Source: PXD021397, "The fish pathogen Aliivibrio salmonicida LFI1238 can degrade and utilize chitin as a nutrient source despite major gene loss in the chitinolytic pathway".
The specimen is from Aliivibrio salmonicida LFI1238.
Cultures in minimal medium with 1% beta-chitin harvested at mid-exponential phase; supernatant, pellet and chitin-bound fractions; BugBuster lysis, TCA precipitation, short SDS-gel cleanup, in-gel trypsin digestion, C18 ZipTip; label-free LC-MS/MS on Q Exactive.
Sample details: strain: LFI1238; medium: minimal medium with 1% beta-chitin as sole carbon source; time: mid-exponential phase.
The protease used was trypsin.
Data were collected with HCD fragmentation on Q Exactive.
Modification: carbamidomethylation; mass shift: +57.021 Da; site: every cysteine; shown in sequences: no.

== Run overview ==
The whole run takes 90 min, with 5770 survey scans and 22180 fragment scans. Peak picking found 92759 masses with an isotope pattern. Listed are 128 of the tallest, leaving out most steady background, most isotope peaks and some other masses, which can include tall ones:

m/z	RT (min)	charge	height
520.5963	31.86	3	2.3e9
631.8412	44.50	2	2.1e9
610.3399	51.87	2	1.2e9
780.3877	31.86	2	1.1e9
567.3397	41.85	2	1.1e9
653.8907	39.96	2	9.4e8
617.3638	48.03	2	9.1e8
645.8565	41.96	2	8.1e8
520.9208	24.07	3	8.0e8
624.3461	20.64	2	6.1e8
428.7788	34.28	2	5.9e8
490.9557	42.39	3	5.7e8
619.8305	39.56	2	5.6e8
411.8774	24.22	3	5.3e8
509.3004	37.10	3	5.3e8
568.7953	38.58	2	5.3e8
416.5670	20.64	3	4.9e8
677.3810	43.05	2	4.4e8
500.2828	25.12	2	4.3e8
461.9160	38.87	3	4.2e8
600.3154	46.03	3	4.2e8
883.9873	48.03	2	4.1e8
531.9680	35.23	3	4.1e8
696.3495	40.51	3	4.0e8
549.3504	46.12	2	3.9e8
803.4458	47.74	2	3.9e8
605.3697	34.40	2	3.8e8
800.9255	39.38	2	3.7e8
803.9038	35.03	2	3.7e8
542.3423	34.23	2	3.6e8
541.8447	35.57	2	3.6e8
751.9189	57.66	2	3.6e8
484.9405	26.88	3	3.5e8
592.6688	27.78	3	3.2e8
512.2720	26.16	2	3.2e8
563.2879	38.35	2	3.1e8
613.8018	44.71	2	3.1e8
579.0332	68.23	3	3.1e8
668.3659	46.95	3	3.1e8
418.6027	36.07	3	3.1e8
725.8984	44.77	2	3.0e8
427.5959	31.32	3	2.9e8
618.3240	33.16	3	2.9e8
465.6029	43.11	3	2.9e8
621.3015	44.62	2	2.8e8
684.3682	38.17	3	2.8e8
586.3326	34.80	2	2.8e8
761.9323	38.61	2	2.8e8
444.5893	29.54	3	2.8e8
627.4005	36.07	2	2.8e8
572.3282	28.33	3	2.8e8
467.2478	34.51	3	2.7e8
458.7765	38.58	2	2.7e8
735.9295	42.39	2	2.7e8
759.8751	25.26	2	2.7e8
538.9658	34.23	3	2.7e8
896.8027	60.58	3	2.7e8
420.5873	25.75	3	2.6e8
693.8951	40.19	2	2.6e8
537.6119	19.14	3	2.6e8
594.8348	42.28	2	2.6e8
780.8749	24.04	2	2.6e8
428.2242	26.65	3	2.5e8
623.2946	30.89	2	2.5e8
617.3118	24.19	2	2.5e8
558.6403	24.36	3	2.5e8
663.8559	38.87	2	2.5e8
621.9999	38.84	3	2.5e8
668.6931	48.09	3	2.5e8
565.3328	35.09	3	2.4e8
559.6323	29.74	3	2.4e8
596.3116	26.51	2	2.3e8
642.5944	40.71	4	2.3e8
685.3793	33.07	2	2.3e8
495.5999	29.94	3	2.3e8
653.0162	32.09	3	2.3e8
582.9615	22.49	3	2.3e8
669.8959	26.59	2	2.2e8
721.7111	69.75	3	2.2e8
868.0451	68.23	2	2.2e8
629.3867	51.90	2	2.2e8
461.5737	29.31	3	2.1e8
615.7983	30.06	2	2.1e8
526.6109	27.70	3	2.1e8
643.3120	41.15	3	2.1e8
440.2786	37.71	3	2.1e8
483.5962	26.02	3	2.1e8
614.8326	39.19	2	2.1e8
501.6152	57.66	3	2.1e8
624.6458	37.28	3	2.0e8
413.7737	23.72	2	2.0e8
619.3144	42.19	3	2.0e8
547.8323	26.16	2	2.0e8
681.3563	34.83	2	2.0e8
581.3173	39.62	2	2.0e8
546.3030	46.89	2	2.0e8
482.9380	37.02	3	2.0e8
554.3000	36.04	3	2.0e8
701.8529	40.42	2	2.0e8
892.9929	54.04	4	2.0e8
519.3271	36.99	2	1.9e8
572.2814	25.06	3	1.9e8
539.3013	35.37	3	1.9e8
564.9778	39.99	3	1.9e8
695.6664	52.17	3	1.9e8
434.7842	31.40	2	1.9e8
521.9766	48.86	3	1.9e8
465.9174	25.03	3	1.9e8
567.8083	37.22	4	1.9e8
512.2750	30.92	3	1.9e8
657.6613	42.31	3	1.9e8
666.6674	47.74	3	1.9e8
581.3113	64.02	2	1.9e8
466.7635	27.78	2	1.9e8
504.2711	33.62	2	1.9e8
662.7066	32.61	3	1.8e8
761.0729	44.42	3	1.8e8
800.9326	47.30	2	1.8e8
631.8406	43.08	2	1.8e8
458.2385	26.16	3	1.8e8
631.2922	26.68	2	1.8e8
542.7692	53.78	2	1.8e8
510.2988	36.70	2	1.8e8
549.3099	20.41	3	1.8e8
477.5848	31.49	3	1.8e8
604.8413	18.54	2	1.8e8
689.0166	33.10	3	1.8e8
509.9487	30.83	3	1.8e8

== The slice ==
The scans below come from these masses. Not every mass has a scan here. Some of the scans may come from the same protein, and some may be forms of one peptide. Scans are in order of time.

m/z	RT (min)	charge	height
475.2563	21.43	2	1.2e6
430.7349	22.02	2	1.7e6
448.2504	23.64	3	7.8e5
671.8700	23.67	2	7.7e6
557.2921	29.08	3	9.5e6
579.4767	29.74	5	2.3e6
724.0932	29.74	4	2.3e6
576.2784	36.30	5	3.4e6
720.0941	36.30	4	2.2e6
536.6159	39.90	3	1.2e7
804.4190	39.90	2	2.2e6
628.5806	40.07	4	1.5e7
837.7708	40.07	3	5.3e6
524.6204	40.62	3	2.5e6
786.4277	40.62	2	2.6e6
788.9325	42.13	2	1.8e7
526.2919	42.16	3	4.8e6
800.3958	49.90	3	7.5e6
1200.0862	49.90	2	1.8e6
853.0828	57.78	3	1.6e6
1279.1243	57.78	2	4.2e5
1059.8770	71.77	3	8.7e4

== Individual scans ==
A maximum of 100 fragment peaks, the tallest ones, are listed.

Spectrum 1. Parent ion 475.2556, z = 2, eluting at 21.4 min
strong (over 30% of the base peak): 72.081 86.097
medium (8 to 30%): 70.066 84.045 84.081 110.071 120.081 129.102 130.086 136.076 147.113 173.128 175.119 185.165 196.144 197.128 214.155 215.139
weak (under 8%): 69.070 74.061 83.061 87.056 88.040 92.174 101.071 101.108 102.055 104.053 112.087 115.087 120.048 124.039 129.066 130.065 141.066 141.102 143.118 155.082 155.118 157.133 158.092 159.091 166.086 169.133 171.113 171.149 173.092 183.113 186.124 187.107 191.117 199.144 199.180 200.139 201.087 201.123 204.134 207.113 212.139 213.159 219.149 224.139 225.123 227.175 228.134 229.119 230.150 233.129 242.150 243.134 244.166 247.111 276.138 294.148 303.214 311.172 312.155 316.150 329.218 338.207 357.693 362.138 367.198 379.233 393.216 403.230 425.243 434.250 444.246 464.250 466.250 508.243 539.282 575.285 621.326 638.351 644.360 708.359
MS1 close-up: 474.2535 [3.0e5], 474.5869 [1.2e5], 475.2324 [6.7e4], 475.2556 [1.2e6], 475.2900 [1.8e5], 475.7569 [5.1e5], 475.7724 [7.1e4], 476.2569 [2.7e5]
Proposed peptide: QLSLDVM[Oxidation]K 0.99
From: Metal-dependent carboxypeptidase (VSAL_I1800, B6ENJ5)
Ions assigned: {"72.08": "imm. V", "84.05": "imm. Q-NH3", "84.08": "imm. K-NH3", "86.10": "imm. L/I", "88.04": "imm. D", "101.07": "a1", "101.11": "imm. K", "104.05": "imm. M", "129.10": "y1-H2O", "130.09": "y1-NH3", "147.11": "y1", "214.16": "a2", "224.14": "b2-H2O", "225.12": "b2-NH3", "230.15": "y2-CH4SO", "242.15": "b2", "276.14": "y2-H2O", "294.15": "y2", "312.16": "b3-NH3", "316.15": "internal SLD", "329.22": "y3-CH4SO", "362.14": "internal DVM[Oxidation]", "393.22": "y3", "425.24": "b4-NH3", "444.25": "y4-CH4SO", "466.25": "precursor-H2O^2", "508.24": "y4", "539.28": "b5-H2O", "621.33": "y5", "638.35": "b6-H2O", "644.36": "y6-CH4SO", "708.36": "y6"}

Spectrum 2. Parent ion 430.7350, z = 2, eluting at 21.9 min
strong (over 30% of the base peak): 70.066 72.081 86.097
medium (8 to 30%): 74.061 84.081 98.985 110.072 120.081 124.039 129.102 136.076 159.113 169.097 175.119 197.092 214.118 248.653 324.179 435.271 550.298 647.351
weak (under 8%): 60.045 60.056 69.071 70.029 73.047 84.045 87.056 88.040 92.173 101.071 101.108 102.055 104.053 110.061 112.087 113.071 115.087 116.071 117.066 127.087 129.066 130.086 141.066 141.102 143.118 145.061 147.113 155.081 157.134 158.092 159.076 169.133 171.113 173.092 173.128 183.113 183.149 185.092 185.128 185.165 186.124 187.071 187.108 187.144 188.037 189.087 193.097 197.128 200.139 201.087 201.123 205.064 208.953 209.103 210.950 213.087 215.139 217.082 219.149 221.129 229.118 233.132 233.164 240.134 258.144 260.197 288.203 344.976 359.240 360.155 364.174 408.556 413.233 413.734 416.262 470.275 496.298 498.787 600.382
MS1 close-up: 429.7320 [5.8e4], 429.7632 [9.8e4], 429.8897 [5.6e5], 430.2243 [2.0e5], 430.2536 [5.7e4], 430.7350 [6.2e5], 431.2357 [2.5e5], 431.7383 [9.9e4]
Proposed peptide: VNPDFIR 0.99
From: Metal-dependent carboxypeptidase (VSAL_I1800, B6ENJ5)
Ions assigned: {"70.07": "imm. P", "72.08": "imm. V", "86.10": "imm. L/I", "87.06": "imm. N", "88.04": "imm. D", "112.09": "imm. R-NH3", "120.08": "imm. F", "158.09": "y1-NH3", "175.12": "y1", "185.09": "internal PD-CO", "186.12": "a2", "197.09": "b2-NH3", "213.09": "internal PD", "214.12": "b2", "288.20": "y2", "324.18": "y5^2", "360.16": "internal PDF", "435.27": "y3", "550.30": "y4", "647.35": "y5"}

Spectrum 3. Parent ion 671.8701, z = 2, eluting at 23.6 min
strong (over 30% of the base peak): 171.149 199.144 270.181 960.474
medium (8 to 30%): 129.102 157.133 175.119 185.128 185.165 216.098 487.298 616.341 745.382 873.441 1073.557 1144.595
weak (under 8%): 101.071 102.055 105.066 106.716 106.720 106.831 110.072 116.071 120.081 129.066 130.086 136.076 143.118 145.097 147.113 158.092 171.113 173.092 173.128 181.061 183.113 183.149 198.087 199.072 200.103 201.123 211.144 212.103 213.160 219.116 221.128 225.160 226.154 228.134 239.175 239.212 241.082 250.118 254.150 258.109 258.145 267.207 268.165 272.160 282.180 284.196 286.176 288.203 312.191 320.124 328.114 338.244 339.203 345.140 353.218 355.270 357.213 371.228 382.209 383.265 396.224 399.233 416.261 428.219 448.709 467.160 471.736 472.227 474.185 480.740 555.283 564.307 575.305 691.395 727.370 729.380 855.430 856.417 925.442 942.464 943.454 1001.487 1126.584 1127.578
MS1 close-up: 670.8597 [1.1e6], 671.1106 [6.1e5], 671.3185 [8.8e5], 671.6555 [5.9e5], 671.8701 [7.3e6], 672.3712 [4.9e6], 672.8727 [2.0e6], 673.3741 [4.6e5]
Proposed peptide: VVALSQEEAQIR 0.99
From: Metal-dependent carboxypeptidase (VSAL_I1800, B6ENJ5)
Ions assigned: {"101.07": "imm. Q", "102.06": "imm. E", "143.12": "internal VA-CO", "157.13": "internal AL-CO", "158.09": "y1-NH3", "171.11": "internal VA", "171.15": "a2", "173.13": "internal LS-CO", "175.12": "y1", "183.11": "internal LS-H2O", "185.13": "internal AL", "198.09": "internal SQ-H2O", "199.14": "b2", "200.10": "internal AQ", "201.12": "internal LS", "216.10": "internal SQ", "254.15": "internal ALS-H2O", "258.11": "internal QE", "270.18": "b3", "272.16": "internal ALS", "284.20": "internal VAL", "288.20": "y2", "345.14": "internal SQE", "355.27": "a4", "371.23": "internal VALS", "383.27": "b4", "399.23": "y3-NH3", "416.26": "y3", "428.22": "y7-H2O^2", "471.74": "y8-H2O^2", "472.23": "y8-NH3^2", "474.19": "internal SQEE", "480.74": "y8^2", "487.30": "y4", "616.34": "y5", "727.37": "y6-H2O", "745.38": "y6", "855.43": "y7-H2O", "856.42": "y7-NH3", "873.44": "y7", "942.46": "y8-H2O", "943.45": "y8-NH3", "960.47": "y8", "1073.56": "y9", "1126.58": "y10-H2O", "1127.58": "y10-NH3", "1144.60": "y10"}

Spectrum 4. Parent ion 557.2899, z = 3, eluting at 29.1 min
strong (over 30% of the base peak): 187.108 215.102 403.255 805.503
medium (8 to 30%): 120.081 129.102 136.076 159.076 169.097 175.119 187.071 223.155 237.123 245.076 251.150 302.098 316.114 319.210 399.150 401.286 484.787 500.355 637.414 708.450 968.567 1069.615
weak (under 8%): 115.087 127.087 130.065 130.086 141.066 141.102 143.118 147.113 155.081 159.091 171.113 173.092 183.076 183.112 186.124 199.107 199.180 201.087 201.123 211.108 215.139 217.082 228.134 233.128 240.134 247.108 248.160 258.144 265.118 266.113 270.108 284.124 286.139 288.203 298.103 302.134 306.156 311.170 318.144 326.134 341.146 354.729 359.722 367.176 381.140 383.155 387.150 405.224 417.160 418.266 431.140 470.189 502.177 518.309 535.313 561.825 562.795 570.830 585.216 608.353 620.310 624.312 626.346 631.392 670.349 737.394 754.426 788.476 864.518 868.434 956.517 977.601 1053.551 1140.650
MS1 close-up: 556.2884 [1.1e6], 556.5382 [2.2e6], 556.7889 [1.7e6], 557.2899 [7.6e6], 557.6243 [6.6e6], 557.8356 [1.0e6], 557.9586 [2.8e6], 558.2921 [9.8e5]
Proposed peptide: VDADEATYPAHVILR 0.99
From: Metal-dependent carboxypeptidase (VSAL_I1800, B6ENJ5)
Ions assigned: {"136.08": "imm. Y", "141.10": "internal PA-CO", "155.08": "internal AT-H2O", "159.08": "internal DA-CO", "169.10": "internal PA", "173.09": "internal AT", "175.12": "y1", "183.08": "internal EA-H2O", "187.07": "internal DA", "187.11": "a2", "201.09": "internal EA", "215.10": "b2", "217.08": "internal DE-CO", "237.12": "internal TY-CO", "245.08": "internal DE", "247.11": "internal TY-H2O", "258.14": "a3", "265.12": "internal TY", "284.12": "internal EAT-H2O", "286.14": "b3", "288.20": "y2", "298.10": "internal ADE-H2O", "302.10": "internal DAD", "302.13": "internal EAT", "306.16": "internal PAH", "316.11": "internal ADE", "319.21": "y5^2", "354.73": "y6^2", "383.16": "b4-H2O", "387.15": "internal ADEA", "401.29": "y3", "403.26": "y7^2", "405.22": "internal PAHV", "417.16": "internal DEAT", "431.14": "internal DADE", "484.79": "y8^2", "500.36": "y4", "518.31": "internal PAHVI", "535.31": "y9^2", "561.83": "y10-H2O^2", "570.83": "y10^2", "626.35": "y11-H2O^2", "631.39": "internal PAHVIL", "637.41": "y5", "708.45": "y6", "788.48": "y7-NH3", "805.50": "y7", "968.57": "y8", "1069.62": "y9", "1140.65": "y10"}
Further peaks fit a co-eluting peptide: HLGYILGITK (2+), giving y1 147.11, y2 248.16, b2 251.15, y4 418.27, b7 754.43, y8 864.52, y9 977.60

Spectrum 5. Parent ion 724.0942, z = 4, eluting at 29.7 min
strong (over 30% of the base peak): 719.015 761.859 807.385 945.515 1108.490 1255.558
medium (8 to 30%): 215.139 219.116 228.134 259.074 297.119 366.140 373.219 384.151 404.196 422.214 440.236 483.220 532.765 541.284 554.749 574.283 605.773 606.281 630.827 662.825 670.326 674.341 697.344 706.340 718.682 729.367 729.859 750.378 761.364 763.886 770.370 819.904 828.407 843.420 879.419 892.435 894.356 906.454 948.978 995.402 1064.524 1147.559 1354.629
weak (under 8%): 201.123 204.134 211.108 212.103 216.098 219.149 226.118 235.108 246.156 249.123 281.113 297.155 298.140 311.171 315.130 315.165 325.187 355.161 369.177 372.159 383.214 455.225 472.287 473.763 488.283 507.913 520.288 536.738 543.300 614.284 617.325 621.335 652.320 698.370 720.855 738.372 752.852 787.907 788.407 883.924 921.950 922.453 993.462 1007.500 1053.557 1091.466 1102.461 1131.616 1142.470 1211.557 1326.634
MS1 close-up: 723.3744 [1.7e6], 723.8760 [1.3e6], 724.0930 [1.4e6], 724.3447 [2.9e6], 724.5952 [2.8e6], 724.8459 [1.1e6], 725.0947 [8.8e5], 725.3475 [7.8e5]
Proposed peptide: ITTRYDENDFVQSLM[Oxidation]GTVHETGHAR 0.99
From: Metal-dependent carboxypeptidase (VSAL_I1800, B6ENJ5)
Ions assigned: {"201.12": "internal SL", "215.14": "b2", "216.10": "internal QS", "228.13": "b4-NH3^2", "246.16": "y2", "297.16": "internal VQS-H2O", "315.17": "internal VQS", "383.21": "y3", "404.20": "y7^2", "440.24": "y4", "472.29": "b4", "532.77": "y10^2", "541.28": "y5", "554.75": "b9^2", "574.28": "y11-CH4SO^2", "606.28": "y11^2", "630.83": "y12-CH4SO^2", "652.32": "y6-H2O", "662.83": "y12^2", "670.33": "y6", "674.34": "y13-CH4SO^2", "706.34": "y13^2", "738.37": "y14-CH4SO^2", "750.38": "b6", "761.36": "y14-H2O^2", "761.86": "y14-NH3^2", "770.37": "y14^2", "787.91": "y15-CH4SO^2", "788.41": "y15-CH4SO^2+i", "807.39": "y7", "819.90": "y15^2", "879.42": "b7", "906.45": "y8", "993.46": "b8", "1007.50": "y9", "1064.52": "y10", "1091.47": "b9-NH3", "1108.49": "b9", "1147.56": "y11-CH4SO", "1211.56": "y11", "1255.56": "b10", "1326.63": "a11", "1354.63": "b11"}
Further peaks fit a co-eluting peptide: EGQSVPQVTFPTR (2+), giving b3 315.13, y3 373.22, y4 520.29, y5 621.34, y8 945.52, y10 1131.62

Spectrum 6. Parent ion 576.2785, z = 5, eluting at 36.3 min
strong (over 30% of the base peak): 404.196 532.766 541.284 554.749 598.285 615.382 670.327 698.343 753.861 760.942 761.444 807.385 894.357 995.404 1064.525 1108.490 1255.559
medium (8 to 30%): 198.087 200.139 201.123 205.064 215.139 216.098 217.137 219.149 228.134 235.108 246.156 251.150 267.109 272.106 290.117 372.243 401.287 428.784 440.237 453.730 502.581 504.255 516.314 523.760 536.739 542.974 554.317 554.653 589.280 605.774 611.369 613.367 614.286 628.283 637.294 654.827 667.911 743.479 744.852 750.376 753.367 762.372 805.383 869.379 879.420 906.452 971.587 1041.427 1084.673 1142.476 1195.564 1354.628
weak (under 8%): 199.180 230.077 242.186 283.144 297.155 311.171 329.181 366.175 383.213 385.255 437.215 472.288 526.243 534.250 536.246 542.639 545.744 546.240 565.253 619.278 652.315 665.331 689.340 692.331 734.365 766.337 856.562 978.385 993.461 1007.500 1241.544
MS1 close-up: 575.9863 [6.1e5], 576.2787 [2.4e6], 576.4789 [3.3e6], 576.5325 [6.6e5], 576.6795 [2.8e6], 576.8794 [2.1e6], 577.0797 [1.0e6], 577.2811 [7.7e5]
Compared with scan 5, the neutral mass is about 15.99 Da lighter. The peaks in common include scan 5's y5, y6, y7, y7^2, y8, y9, y10 and y10^2. Moved by the same mass, divided by the ion's charge: that scan's y11 to 1195.56, y11^2 to 598.29, y12^2 to 654.83, y13^2 to 698.34, y14^2 to 762.37.
Proposed peptide: ITTRYDENDFVQSLMGTVHETGHAR 0.99
From: Metal-dependent carboxypeptidase (VSAL_I1800, B6ENJ5)
Ions assigned: {"198.09": "internal QS-H2O", "201.12": "internal SL", "215.14": "b2", "216.10": "internal QS", "228.13": "b4-NH3^2", "230.08": "internal ND", "246.16": "y2", "267.11": "internal HE", "272.11": "internal MGT-H2O", "290.12": "internal MGT", "311.17": "internal QSL-H2O", "329.18": "internal QSL", "366.18": "internal VHE", "383.21": "y3", "404.20": "y7^2", "440.24": "y4", "453.73": "y8^2", "472.29": "b4", "504.26": "y9^2", "523.76": "y10-H2O^2", "532.77": "y10^2", "536.25": "internal TRYD", "541.28": "y5", "545.74": "b9-H2O^2", "546.24": "b9-NH3^2", "554.75": "b9^2", "589.28": "y11-H2O^2", "598.29": "y11^2", "619.28": "b10-H2O^2", "628.28": "b10^2", "652.32": "y6-H2O", "654.83": "y12^2", "670.33": "y6", "689.34": "y13-H2O^2", "698.34": "y13^2", "750.38": "b6", "753.37": "y14-H2O^2", "753.86": "y14-NH3^2", "762.37": "y14^2", "807.39": "y7", "879.42": "b7", "906.45": "y8", "993.46": "b8", "1007.50": "y9", "1064.53": "y10", "1108.49": "b9", "1195.56": "y11", "1255.56": "b10", "1354.63": "b11"}

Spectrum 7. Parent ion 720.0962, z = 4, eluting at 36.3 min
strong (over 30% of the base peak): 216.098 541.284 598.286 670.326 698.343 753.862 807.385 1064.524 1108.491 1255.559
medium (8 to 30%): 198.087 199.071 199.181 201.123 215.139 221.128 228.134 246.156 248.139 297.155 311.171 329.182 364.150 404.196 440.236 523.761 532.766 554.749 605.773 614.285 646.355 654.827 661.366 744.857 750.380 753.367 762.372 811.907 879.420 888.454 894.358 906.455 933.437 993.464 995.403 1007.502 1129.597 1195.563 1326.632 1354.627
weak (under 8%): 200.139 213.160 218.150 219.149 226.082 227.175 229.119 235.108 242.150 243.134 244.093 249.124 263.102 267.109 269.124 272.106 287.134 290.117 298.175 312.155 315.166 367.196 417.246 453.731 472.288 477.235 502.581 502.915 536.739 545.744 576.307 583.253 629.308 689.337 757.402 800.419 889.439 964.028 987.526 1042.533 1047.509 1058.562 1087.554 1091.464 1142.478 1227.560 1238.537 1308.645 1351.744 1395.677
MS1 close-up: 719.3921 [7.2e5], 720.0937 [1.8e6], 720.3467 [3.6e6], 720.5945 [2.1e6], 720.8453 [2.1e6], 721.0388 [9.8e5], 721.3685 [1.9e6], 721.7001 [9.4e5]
Same neutral mass as scan 6, at another charge and at about the same time. Shared peaks include that scan's y9, y10, y10^2, y11, y11^2, y12^2, y13^2 and y14^2.
Proposed peptide: ITTRYDENDFVQSLMGTVHETGHAR 0.99
From: Metal-dependent carboxypeptidase (VSAL_I1800, B6ENJ5)
Ions assigned: {"198.09": "internal QS-H2O", "201.12": "internal SL", "215.14": "b2", "216.10": "internal QS", "226.08": "internal EN-H2O", "228.13": "b4-NH3^2", "235.11": "internal DF-CO", "244.09": "internal EN", "246.16": "y2", "263.10": "internal DF", "267.11": "internal HE", "272.11": "internal MGT-H2O", "290.12": "internal MGT", "297.16": "internal VQS-H2O", "298.18": "b3-H2O", "311.17": "internal QSL-H2O", "315.17": "internal VQS", "329.18": "internal QSL", "404.20": "y7^2", "440.24": "y4", "453.73": "y8^2", "472.29": "b4", "523.76": "y10-H2O^2", "532.77": "y10^2", "541.28": "y5", "545.74": "b9-H2O^2", "554.75": "b9^2", "598.29": "y11^2", "654.83": "y12^2", "670.33": "y6", "689.34": "y13-H2O^2", "698.34": "y13^2", "750.38": "b6", "753.37": "y14-H2O^2", "753.86": "y14-NH3^2", "762.37": "y14^2", "807.39": "y7", "811.91": "y15^2", "879.42": "b7", "906.46": "y8", "993.46": "b8", "1007.50": "y9", "1064.52": "y10", "1091.46": "b9-NH3", "1108.49": "b9", "1195.56": "y11", "1227.56": "a10", "1238.54": "b10-NH3", "1255.56": "b10", "1308.65": "y12", "1326.63": "a11", "1354.63": "b11", "1395.68": "y13"}
Further peaks fit a co-eluting peptide: TFDLVNENVAAVNQTQQAAK (3+), giving y2 218.15, b2 249.12, b3 364.15, y4 417.25, b4 477.24, b5 576.31, y6 646.36, y8 888.45, b8 933.44, y9 987.53, y10 1058.56, y11 1129.60

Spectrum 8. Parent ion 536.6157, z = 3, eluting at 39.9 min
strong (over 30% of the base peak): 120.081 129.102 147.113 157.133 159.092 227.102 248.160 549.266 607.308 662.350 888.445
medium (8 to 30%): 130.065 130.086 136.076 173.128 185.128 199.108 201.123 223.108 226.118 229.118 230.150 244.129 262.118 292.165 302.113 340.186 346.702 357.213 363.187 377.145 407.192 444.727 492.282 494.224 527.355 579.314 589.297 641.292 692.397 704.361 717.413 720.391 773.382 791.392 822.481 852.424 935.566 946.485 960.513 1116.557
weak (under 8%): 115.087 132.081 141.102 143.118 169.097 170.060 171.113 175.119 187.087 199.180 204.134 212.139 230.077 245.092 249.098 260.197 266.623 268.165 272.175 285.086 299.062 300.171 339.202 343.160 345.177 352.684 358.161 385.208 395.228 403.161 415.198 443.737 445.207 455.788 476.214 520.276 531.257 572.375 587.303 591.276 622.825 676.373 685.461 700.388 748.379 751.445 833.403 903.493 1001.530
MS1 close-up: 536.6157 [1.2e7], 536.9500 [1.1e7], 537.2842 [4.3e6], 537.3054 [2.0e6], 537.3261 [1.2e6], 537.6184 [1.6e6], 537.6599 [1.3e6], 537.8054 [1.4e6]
Proposed peptide: ISYKDIPELWDTK 0.99
From: Metal-dependent carboxypeptidase (VSAL_I1800, B6ENJ5)
Ions assigned: {"129.10": "y1-H2O", "130.09": "y1-NH3", "136.08": "imm. Y", "147.11": "y1", "159.09": "imm. W", "173.13": "a2", "199.11": "internal PE-CO", "201.12": "b2", "227.10": "internal PE", "229.12": "internal DI", "230.15": "y2-H2O", "244.13": "internal KD", "248.16": "y2", "266.62": "y4-NH3^2", "272.18": "internal LW-CO", "292.17": "internal YK", "300.17": "internal LW", "302.11": "internal WD", "340.19": "internal IPE", "345.18": "y3-H2O", "357.21": "internal KDI", "363.19": "y3", "403.16": "internal WDT", "407.19": "internal YKD", "415.20": "internal LWD", "444.73": "y7^2", "492.28": "b4", "494.22": "internal SYKD", "520.28": "internal YKDI", "531.26": "y4-H2O", "549.27": "y4", "579.31": "a5", "589.30": "b5-H2O", "607.31": "b5", "622.83": "y10^2", "641.29": "internal PELWD", "662.35": "y5", "692.40": "a6", "704.36": "y11^2", "720.39": "b6", "773.38": "y6-H2O", "791.39": "y6", "888.45": "y7", "946.49": "b8", "1001.53": "y8", "1116.56": "y9"}
Further peaks fit a co-eluting peptide: AIFNDILASHPAVLK (3+), giving b2 185.13, y2 260.20, y5 527.36, y7 751.45, y8 822.48, y9 935.57

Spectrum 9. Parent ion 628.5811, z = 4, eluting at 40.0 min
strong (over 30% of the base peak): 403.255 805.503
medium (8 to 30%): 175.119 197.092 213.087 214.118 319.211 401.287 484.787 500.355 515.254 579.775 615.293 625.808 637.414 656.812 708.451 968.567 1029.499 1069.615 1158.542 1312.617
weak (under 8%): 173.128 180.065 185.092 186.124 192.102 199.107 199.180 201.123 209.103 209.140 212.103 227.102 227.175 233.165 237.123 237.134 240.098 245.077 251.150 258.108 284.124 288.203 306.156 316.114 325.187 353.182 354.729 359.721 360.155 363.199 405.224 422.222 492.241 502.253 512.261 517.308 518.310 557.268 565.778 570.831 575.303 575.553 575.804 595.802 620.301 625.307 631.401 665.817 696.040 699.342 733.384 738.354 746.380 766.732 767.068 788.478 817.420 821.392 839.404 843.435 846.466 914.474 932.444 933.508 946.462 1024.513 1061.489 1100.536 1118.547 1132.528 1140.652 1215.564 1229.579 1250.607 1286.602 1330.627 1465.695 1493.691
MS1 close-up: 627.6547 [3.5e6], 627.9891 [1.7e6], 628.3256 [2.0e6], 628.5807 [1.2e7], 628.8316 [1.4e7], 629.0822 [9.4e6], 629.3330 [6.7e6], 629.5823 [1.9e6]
Relative to scan 4, this peptide measures about 841.45 Da heavier. Recurring here: scan 4's y6^2, y7, y7^2, y8, y8^2, y9, y10 and y10^2.
Proposed peptide: VNPDFIRVDADEATYPAHVILR 0.99
From: Metal-dependent carboxypeptidase (VSAL_I1800, B6ENJ5)
Ions assigned: {"175.12": "y1", "185.09": "internal PD-CO", "186.12": "a2", "197.09": "b2-NH3", "199.18": "internal IL-CO", "209.10": "internal AH", "209.14": "internal HV-CO", "212.10": "internal NP", "213.09": "internal PD", "214.12": "b2", "227.18": "internal IL", "237.13": "internal HV", "245.08": "internal DE", "288.20": "y2", "306.16": "internal PAH", "316.11": "internal ADE", "319.21": "y5^2", "354.73": "y6^2", "360.16": "internal PDF", "401.29": "y3", "403.26": "y7^2", "405.22": "internal PAHV", "484.79": "y8^2", "500.36": "y4", "518.31": "internal PAHVI", "570.83": "y10^2", "575.30": "y20^4", "575.55": "y20^4+i", "575.80": "y20^4+2i", "637.41": "y5", "696.04": "y18^3", "708.45": "y6", "766.73": "y20^3", "767.07": "y20^3+i", "788.48": "y7-NH3", "805.50": "y7", "968.57": "y8", "1069.62": "y9", "1140.65": "y10"}

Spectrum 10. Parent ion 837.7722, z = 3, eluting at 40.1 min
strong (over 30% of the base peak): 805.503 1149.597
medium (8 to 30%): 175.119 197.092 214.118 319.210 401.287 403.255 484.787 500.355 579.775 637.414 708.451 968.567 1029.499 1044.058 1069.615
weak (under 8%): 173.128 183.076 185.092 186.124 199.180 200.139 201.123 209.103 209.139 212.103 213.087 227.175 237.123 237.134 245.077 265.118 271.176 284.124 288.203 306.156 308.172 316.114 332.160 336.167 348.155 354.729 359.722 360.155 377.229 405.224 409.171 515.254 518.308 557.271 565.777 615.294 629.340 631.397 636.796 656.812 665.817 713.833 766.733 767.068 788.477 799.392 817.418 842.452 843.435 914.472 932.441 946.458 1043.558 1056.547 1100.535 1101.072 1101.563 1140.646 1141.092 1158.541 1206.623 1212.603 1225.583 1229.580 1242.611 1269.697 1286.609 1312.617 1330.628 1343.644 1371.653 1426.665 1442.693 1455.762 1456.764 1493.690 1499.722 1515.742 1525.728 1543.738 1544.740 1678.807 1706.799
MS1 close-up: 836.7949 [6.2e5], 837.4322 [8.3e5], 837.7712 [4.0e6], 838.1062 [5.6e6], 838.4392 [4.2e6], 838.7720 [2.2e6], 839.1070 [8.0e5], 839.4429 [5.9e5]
Same neutral mass as scan 9, at another charge and at about the same time. Recurring here: that scan's y6^2, y7, y7^2, y8, y8^2, y9, y10 and y20^3.
Proposed peptide: VNPDFIRVDADEATYPAHVILR 0.99
From: Metal-dependent carboxypeptidase (VSAL_I1800, B6ENJ5)
Ions assigned: {"175.12": "y1", "185.09": "internal PD-CO", "186.12": "a2", "197.09": "b2-NH3", "199.18": "internal IL-CO", "209.10": "internal AH", "209.14": "internal HV-CO", "212.10": "internal NP", "213.09": "internal PD", "214.12": "b2", "227.18": "internal IL", "237.12": "internal TY-CO", "237.13": "internal HV", "245.08": "internal DE", "265.12": "internal TY", "271.18": "y2-NH3", "288.20": "y2", "306.16": "internal PAH", "308.17": "internal AHV", "316.11": "internal ADE", "319.21": "y5^2", "332.16": "internal YPA", "354.73": "y6^2", "360.16": "internal PDF", "401.29": "y3", "403.26": "y7^2", "405.22": "internal PAHV", "409.17": "b4-NH3", "484.79": "y8^2", "500.36": "y4", "518.31": "internal PAHVI", "629.34": "internal PDFIR", "637.41": "y5", "708.45": "y6", "766.73": "y20^3", "767.07": "y20^3+i", "788.48": "y7-NH3", "805.50": "y7", "842.45": "b7", "968.57": "y8", "1043.56": "y18^2", "1044.06": "y18^2+i", "1056.55": "b9", "1069.62": "y9", "1101.07": "y19^2", "1140.65": "y10", "1141.09": "y20-NH3^2", "1149.60": "y20^2", "1206.62": "y21^2", "1225.58": "b11-NH3", "1242.61": "b11", "1269.70": "y11", "1371.65": "b12", "1442.69": "b13", "1455.76": "y13", "1456.76": "y13+i", "1515.74": "a14", "1525.73": "b14-H2O", "1543.74": "b14", "1544.74": "b14+i", "1678.81": "a15", "1706.80": "b15"}

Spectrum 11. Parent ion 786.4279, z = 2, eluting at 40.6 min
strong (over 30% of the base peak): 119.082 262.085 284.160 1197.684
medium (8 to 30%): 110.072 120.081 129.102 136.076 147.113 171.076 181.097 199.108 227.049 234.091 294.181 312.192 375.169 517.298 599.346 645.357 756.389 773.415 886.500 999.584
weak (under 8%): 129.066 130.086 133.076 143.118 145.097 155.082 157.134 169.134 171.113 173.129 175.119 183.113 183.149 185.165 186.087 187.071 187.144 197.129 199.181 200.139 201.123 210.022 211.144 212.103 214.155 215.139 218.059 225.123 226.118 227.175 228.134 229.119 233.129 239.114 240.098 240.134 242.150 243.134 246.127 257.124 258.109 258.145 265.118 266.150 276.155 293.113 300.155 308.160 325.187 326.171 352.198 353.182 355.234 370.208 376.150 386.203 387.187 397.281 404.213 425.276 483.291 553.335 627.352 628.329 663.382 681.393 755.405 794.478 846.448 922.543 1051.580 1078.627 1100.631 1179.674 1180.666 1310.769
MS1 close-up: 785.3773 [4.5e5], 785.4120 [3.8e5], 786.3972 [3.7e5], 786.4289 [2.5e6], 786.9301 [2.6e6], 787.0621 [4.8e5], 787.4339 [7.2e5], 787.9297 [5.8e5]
Proposed peptide: TCLPTLIQQIQEK 0.99
From: Metal-dependent carboxypeptidase (VSAL_I1800, B6ENJ5)
Ions assigned: {"129.10": "y1-H2O", "130.09": "y1-NH3", "147.11": "y1", "171.11": "internal PT-CO", "181.10": "internal PT-H2O", "183.15": "internal LP-CO", "187.14": "internal TL-CO", "197.13": "internal TL-H2O", "199.11": "internal PT", "199.18": "internal LI-CO", "211.14": "internal LP", "214.16": "internal IQ-CO", "215.14": "internal TL", "227.18": "internal LI", "234.09": "a2", "240.10": "internal QE-H2O", "242.15": "internal IQ", "257.12": "internal QQ", "258.11": "internal QE", "258.15": "y2-H2O", "262.09": "b2", "276.16": "y2", "294.18": "internal LPT-H2O", "312.19": "internal LPT", "355.23": "internal LIQ", "370.21": "internal IQQ", "375.17": "b3", "386.20": "y3-H2O", "387.19": "y3-NH3", "404.21": "y3", "425.28": "internal LPTL", "483.29": "internal LIQQ", "517.30": "y4", "553.34": "internal PTLIQ", "599.35": "y10^2", "627.35": "y5-H2O", "628.33": "y5-NH3", "645.36": "y5", "681.39": "internal PTLIQQ", "755.41": "y6-H2O", "756.39": "y6-NH3", "773.42": "y6", "886.50": "y7", "999.58": "y8", "1100.63": "y9", "1179.67": "y10-H2O", "1180.67": "y10-NH3", "1197.68": "y10", "1310.77": "y11"}

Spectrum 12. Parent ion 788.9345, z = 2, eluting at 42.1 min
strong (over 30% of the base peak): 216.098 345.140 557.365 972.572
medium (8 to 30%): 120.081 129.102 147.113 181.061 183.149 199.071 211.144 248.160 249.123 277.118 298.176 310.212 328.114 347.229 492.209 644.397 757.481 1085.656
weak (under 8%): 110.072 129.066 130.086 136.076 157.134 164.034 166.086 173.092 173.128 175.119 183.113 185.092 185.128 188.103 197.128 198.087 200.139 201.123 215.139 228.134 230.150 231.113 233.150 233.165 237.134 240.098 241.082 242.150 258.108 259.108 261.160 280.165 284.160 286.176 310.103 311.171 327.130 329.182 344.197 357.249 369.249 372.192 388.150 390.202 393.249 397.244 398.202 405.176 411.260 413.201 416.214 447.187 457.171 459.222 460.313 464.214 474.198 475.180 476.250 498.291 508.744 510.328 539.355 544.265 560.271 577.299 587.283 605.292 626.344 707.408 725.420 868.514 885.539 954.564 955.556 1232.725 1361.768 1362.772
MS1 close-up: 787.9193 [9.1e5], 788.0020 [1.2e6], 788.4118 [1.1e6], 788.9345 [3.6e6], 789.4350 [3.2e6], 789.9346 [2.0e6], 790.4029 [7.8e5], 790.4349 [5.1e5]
Proposed peptide: SQEFISQLSPLVTK 0.99
From: Metal-dependent carboxypeptidase (VSAL_I1800, B6ENJ5)
Ions assigned: {"120.08": "imm. F", "129.10": "y1-H2O", "130.09": "y1-NH3", "147.11": "y1", "173.13": "internal IS-CO", "183.11": "internal IS-H2O", "183.15": "internal PL-CO", "185.09": "internal SP", "188.10": "a2", "198.09": "b2-H2O", "199.07": "b2-NH3", "201.12": "internal IS", "211.14": "internal PL", "216.10": "b2", "230.15": "y2-H2O", "233.17": "internal FI-CO", "240.10": "internal QE-H2O", "242.15": "internal QL", "248.16": "y2", "249.12": "internal EF-CO", "258.11": "internal QE", "259.11": "internal EF-H2O", "261.16": "internal FI", "277.12": "internal EF", "280.17": "internal LSP-H2O", "298.18": "internal LSP", "310.21": "internal PLV", "311.17": "internal ISQ-H2O", "327.13": "b3-H2O", "328.11": "b3-NH3", "329.18": "internal ISQ", "345.14": "b3", "347.23": "y3", "372.19": "internal EFI-H2O", "390.20": "internal EFI", "397.24": "internal SPLV", "405.18": "internal QEF", "411.26": "internal LSPL", "416.21": "internal SQLS", "460.31": "y4", "464.21": "a4", "474.20": "b4-H2O", "475.18": "b4-NH3", "476.25": "internal FISQ", "492.21": "b4", "539.36": "y5-H2O", "557.37": "y5", "577.30": "a5", "587.28": "b5-H2O", "605.29": "b5", "644.40": "y6", "757.48": "y7", "868.51": "y8-NH3", "885.54": "y8", "954.56": "y9-H2O", "972.57": "y9", "1085.66": "y10", "1232.73": "y11", "1361.77": "y12", "1362.77": "y12+i"}

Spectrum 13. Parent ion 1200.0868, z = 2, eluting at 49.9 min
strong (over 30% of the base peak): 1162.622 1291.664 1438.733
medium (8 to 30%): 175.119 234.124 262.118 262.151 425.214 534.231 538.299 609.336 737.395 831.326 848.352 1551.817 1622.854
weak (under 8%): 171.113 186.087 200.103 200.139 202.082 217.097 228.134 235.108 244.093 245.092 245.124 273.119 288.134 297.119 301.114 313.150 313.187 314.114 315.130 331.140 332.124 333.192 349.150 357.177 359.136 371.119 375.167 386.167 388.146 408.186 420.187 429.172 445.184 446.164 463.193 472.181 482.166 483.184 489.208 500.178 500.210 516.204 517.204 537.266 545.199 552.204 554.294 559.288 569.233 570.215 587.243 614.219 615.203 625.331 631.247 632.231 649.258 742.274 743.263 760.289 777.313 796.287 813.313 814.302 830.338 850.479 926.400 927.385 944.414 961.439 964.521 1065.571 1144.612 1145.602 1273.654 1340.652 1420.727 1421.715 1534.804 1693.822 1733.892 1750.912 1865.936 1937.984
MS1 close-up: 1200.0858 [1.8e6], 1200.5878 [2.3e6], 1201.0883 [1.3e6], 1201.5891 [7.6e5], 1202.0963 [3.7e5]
Proposed peptide: NFSNADQAIFEPTNLQAIYSR 0.99
From: Metal-dependent carboxypeptidase (VSAL_I1800, B6ENJ5)
Ions assigned: {"175.12": "y1", "186.09": "internal NA", "200.10": "internal QA", "200.14": "internal NL-CO", "202.08": "internal SN", "217.10": "internal FS-H2O", "228.13": "internal NL", "234.12": "a2", "235.11": "internal FS", "244.09": "internal DQ", "245.09": "b2-NH3", "245.12": "y2-NH3", "262.12": "b2", "262.15": "y2", "273.12": "internal SNA", "301.11": "internal NAD", "313.15": "internal PTN", "313.19": "internal QAI", "315.13": "internal ADQ", "331.14": "b3-H2O", "332.12": "b3-NH3", "349.15": "b3", "386.17": "internal ADQA", "388.15": "internal SNAD", "408.19": "y3-NH3", "420.19": "internal FSNA", "425.21": "y3", "429.17": "internal NADQ", "445.18": "b4-H2O", "446.16": "b4-NH3", "463.19": "b4", "517.20": "b5-NH3", "534.23": "b5", "538.30": "y4", "554.29": "internal PTNLQ", "609.34": "y5", "625.33": "internal PTNLQA", "631.25": "b6-H2O", "632.23": "b6-NH3", "649.26": "b6", "737.40": "y6", "760.29": "b7-NH3", "777.31": "b7", "830.34": "b8-H2O", "831.33": "b8-NH3", "848.35": "b8", "850.48": "y7", "944.41": "b9-NH3", "961.44": "b9", "964.52": "y8", "1065.57": "y9", "1144.61": "y10-H2O", "1145.60": "y10-NH3", "1162.62": "y10", "1273.65": "y11-H2O", "1291.66": "y11", "1420.73": "y12-H2O", "1421.72": "y12-NH3", "1438.73": "y12", "1534.80": "y13-NH3", "1551.82": "y13", "1622.85": "y14", "1733.89": "y15-NH3", "1750.91": "y15", "1865.94": "y16"}

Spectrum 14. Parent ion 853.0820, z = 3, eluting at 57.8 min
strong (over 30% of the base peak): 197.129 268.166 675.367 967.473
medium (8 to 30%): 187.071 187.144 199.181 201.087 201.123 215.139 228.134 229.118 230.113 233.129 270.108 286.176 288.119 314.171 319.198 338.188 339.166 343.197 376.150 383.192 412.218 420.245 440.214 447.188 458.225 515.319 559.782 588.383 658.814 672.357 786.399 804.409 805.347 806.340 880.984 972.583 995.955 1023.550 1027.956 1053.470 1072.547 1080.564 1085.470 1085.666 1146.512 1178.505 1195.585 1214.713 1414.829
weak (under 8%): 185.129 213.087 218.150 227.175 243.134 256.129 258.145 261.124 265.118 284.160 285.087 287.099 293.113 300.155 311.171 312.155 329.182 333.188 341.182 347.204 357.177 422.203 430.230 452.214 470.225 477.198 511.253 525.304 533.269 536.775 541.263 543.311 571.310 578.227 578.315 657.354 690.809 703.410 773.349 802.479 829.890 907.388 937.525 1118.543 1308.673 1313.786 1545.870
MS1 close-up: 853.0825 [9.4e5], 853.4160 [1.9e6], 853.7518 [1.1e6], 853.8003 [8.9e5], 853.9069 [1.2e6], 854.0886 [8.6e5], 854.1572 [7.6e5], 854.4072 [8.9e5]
Proposed peptide: AEISGLTPYDAMLDLYEPGTTTAK 0.99
From: Metal-dependent carboxypeptidase (VSAL_I1800, B6ENJ5)
Ions assigned: {"201.09": "b2", "201.12": "y2-NH3", "218.15": "y2", "256.13": "internal PGT", "258.15": "internal ISG", "286.18": "a3", "314.17": "b3", "319.20": "y3", "329.18": "y7-H2O^2", "338.19": "y7^2", "357.18": "internal PGTT", "376.15": "internal PYD", "383.19": "b4-H2O", "420.25": "y4", "430.23": "a5", "440.21": "b5-H2O", "447.19": "internal PYDA", "458.23": "b5", "477.20": "internal TPYD", "543.31": "a6", "571.31": "b6", "578.23": "internal PYDAM", "578.32": "y6", "657.35": "y7-H2O", "672.36": "b7", "675.37": "y7", "786.40": "y8-H2O", "804.41": "y8", "967.47": "y9", "1080.56": "y10", "1118.54": "b11", "1195.59": "y11", "1308.67": "y12"}

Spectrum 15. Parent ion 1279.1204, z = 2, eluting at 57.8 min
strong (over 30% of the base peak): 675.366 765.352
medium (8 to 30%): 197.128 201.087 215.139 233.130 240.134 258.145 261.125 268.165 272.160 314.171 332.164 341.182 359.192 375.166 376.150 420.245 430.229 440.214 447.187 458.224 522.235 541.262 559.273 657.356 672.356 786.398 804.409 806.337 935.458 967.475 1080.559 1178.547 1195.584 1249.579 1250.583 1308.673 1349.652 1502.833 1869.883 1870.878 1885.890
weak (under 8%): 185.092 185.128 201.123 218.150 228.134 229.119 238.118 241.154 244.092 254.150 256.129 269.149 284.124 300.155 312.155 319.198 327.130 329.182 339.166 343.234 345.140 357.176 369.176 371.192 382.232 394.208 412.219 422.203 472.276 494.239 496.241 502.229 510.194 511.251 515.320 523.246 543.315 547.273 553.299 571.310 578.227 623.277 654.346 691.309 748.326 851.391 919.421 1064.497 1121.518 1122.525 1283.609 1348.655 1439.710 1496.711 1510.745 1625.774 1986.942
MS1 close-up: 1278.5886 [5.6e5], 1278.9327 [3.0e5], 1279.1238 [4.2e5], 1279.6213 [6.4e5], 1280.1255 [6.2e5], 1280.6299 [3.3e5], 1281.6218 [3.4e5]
The same neutral mass as scan 14, in a different charge state and at about the same time. The peaks in common include that scan's y3, y4, y7, y8, y9, y10, y11 and y12.
Proposed peptide: AEISGLTPYDAMLDLYEPGTTTAK 0.98
From: Metal-dependent carboxypeptidase (VSAL_I1800, B6ENJ5)
Ions assigned: {"201.09": "b2", "201.12": "y2-NH3", "218.15": "y2", "238.12": "internal PGT-H2O", "240.13": "internal ISG-H2O", "254.15": "internal GLT-H2O", "256.13": "internal PGT", "258.15": "internal ISG", "272.16": "internal GLT", "284.12": "internal EPG", "314.17": "b3", "319.20": "y3", "357.18": "internal PGTT", "359.19": "internal SGLT", "376.15": "internal PYD", "420.25": "y4", "430.23": "a5", "440.21": "b5-H2O", "447.19": "internal PYDA", "458.22": "b5", "543.32": "a6", "553.30": "b6-H2O", "571.31": "b6", "578.23": "internal PYDAM", "654.35": "b7-H2O", "657.36": "y7-H2O", "672.36": "b7", "675.37": "y7", "691.31": "internal PYDAML", "786.40": "y8-H2O", "804.41": "y8", "967.48": "y9", "1080.56": "y10", "1178.55": "y11-NH3", "1195.58": "y11", "1249.58": "b12", "1250.58": "b12+i", "1308.67": "y12", "1439.71": "y13", "1510.75": "y14", "1625.77": "y15", "1885.89": "y17", "1986.94": "y18"}
Further peaks fit a co-eluting peptide: M[Oxidation]LATGVDM[Oxidation]FLDIHGDEAIPYNFVAGGEGIPSYNER (3+), giving b2 261.13, b3 332.16, y6 765.35, y8 935.46, y9 1064.50, y10 1121.52, y13 1348.66, y17 1869.88

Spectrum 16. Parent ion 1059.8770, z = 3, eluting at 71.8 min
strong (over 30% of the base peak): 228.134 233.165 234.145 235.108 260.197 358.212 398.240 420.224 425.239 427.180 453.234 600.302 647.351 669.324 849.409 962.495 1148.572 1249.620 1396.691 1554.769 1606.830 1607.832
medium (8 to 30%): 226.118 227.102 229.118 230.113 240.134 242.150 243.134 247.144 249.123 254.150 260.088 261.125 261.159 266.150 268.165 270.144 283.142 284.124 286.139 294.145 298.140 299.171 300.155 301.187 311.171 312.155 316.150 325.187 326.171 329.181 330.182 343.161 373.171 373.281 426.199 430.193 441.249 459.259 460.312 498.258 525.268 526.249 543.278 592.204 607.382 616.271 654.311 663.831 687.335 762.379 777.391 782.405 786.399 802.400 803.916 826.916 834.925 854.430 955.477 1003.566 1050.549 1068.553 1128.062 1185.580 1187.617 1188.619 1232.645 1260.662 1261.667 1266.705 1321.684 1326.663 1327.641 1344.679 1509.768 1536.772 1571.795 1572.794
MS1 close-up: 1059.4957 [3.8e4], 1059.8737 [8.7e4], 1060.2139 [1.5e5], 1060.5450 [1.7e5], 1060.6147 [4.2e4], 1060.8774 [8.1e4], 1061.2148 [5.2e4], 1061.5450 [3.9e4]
Proposed peptide: QTVDVEKATLSGDLNPIFTWLSDNIWSK 0.99
From: Metal-dependent carboxypeptidase (VSAL_I1800, B6ENJ5)
Ions assigned: {"228.13": "internal LN", "229.12": "internal VE", "230.11": "b2", "233.17": "internal IF-CO", "234.15": "y2", "249.12": "internal FT", "260.09": "internal SGD", "261.16": "internal IF", "286.14": "internal GDL", "298.14": "internal TVD-H2O", "301.19": "a3", "311.17": "b3-H2O", "312.16": "b3-NH3", "316.15": "internal TVD", "325.19": "internal LNP", "329.18": "b3", "343.16": "internal DLN", "358.21": "internal PIF", "373.17": "internal LSGD", "420.22": "y3", "426.20": "b4-H2O", "427.18": "b4-NH3", "430.19": "internal LSDN", "459.26": "internal PIFT", "525.27": "b5-H2O", "526.25": "b5-NH3", "543.28": "b5", "647.35": "y5", "654.31": "b6-H2O", "663.83": "b13-H2O^2", "762.38": "y6", "777.39": "b15-H2O^2", "782.41": "b7-H2O", "786.40": "b15^2", "803.92": "y13^2", "834.93": "b16^2", "849.41": "y7", "854.43": "b8-NH3", "955.48": "b9-NH3", "962.50": "y8", "1068.55": "b10-NH3", "1148.57": "y9", "1249.62": "y10", "1326.66": "b13-H2O", "1327.64": "b13-NH3", "1396.69": "y11", "1509.77": "y12", "1554.77": "b15-NH3", "1571.80": "b15", "1572.79": "b15+i", "1606.83": "y13", "1607.83": "y13+i"}

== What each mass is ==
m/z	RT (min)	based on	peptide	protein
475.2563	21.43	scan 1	QLSLDVM[Oxidation]K	Metal-dependent carboxypeptidase (B6ENJ5)
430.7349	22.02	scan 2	VNPDFIR	Metal-dependent carboxypeptidase (B6ENJ5)
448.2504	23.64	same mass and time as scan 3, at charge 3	VVALSQEEAQIR	Metal-dependent carboxypeptidase (B6ENJ5)
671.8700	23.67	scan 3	VVALSQEEAQIR	Metal-dependent carboxypeptidase (B6ENJ5)
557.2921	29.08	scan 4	VDADEATYPAHVILR	Metal-dependent carboxypeptidase (B6ENJ5)
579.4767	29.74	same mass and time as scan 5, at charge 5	ITTRYDENDFVQSLM[Oxidation]GTVHETGHAR	Metal-dependent carboxypeptidase (B6ENJ5)
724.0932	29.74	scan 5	ITTRYDENDFVQSLM[Oxidation]GTVHETGHAR	Metal-dependent carboxypeptidase (B6ENJ5)
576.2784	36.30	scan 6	ITTRYDENDFVQSLMGTVHETGHAR	Metal-dependent carboxypeptidase (B6ENJ5)
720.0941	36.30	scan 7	ITTRYDENDFVQSLMGTVHETGHAR	Metal-dependent carboxypeptidase (B6ENJ5)
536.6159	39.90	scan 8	ISYKDIPELWDTK	Metal-dependent carboxypeptidase (B6ENJ5)
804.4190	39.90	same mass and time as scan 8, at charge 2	ISYKDIPELWDTK	Metal-dependent carboxypeptidase (B6ENJ5)
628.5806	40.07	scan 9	VNPDFIRVDADEATYPAHVILR	Metal-dependent carboxypeptidase (B6ENJ5)
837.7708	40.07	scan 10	VNPDFIRVDADEATYPAHVILR	Metal-dependent carboxypeptidase (B6ENJ5)
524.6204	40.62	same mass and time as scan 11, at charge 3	TCLPTLIQQIQEK	Metal-dependent carboxypeptidase (B6ENJ5)
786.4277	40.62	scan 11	TCLPTLIQQIQEK	Metal-dependent carboxypeptidase (B6ENJ5)
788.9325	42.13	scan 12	SQEFISQLSPLVTK	Metal-dependent carboxypeptidase (B6ENJ5)
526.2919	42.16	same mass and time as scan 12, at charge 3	SQEFISQLSPLVTK	Metal-dependent carboxypeptidase (B6ENJ5)
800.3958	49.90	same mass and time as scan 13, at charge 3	NFSNADQAIFEPTNLQAIYSR	Metal-dependent carboxypeptidase (B6ENJ5)
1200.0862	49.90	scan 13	NFSNADQAIFEPTNLQAIYSR	Metal-dependent carboxypeptidase (B6ENJ5)
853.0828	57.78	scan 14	AEISGLTPYDAMLDLYEPGTTTAK	Metal-dependent carboxypeptidase (B6ENJ5)
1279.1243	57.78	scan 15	AEISGLTPYDAMLDLYEPGTTTAK	Metal-dependent carboxypeptidase (B6ENJ5)
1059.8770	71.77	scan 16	QTVDVEKATLSGDLNPIFTWLSDNIWSK	Metal-dependent carboxypeptidase (B6ENJ5)

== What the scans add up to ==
- Scans 1, 2, 3, 4, 5, 6, 7, 8, 9, 10, 11, 12, 13, 14, 15 and 16: 12 peptides of Metal-dependent carboxypeptidase (VSAL_I1800, B6ENJ5). These scans cover residues 131-166, 176-188, 208-215, 243-267, 304-360, 372-384 and 434-461 of its 494 residues.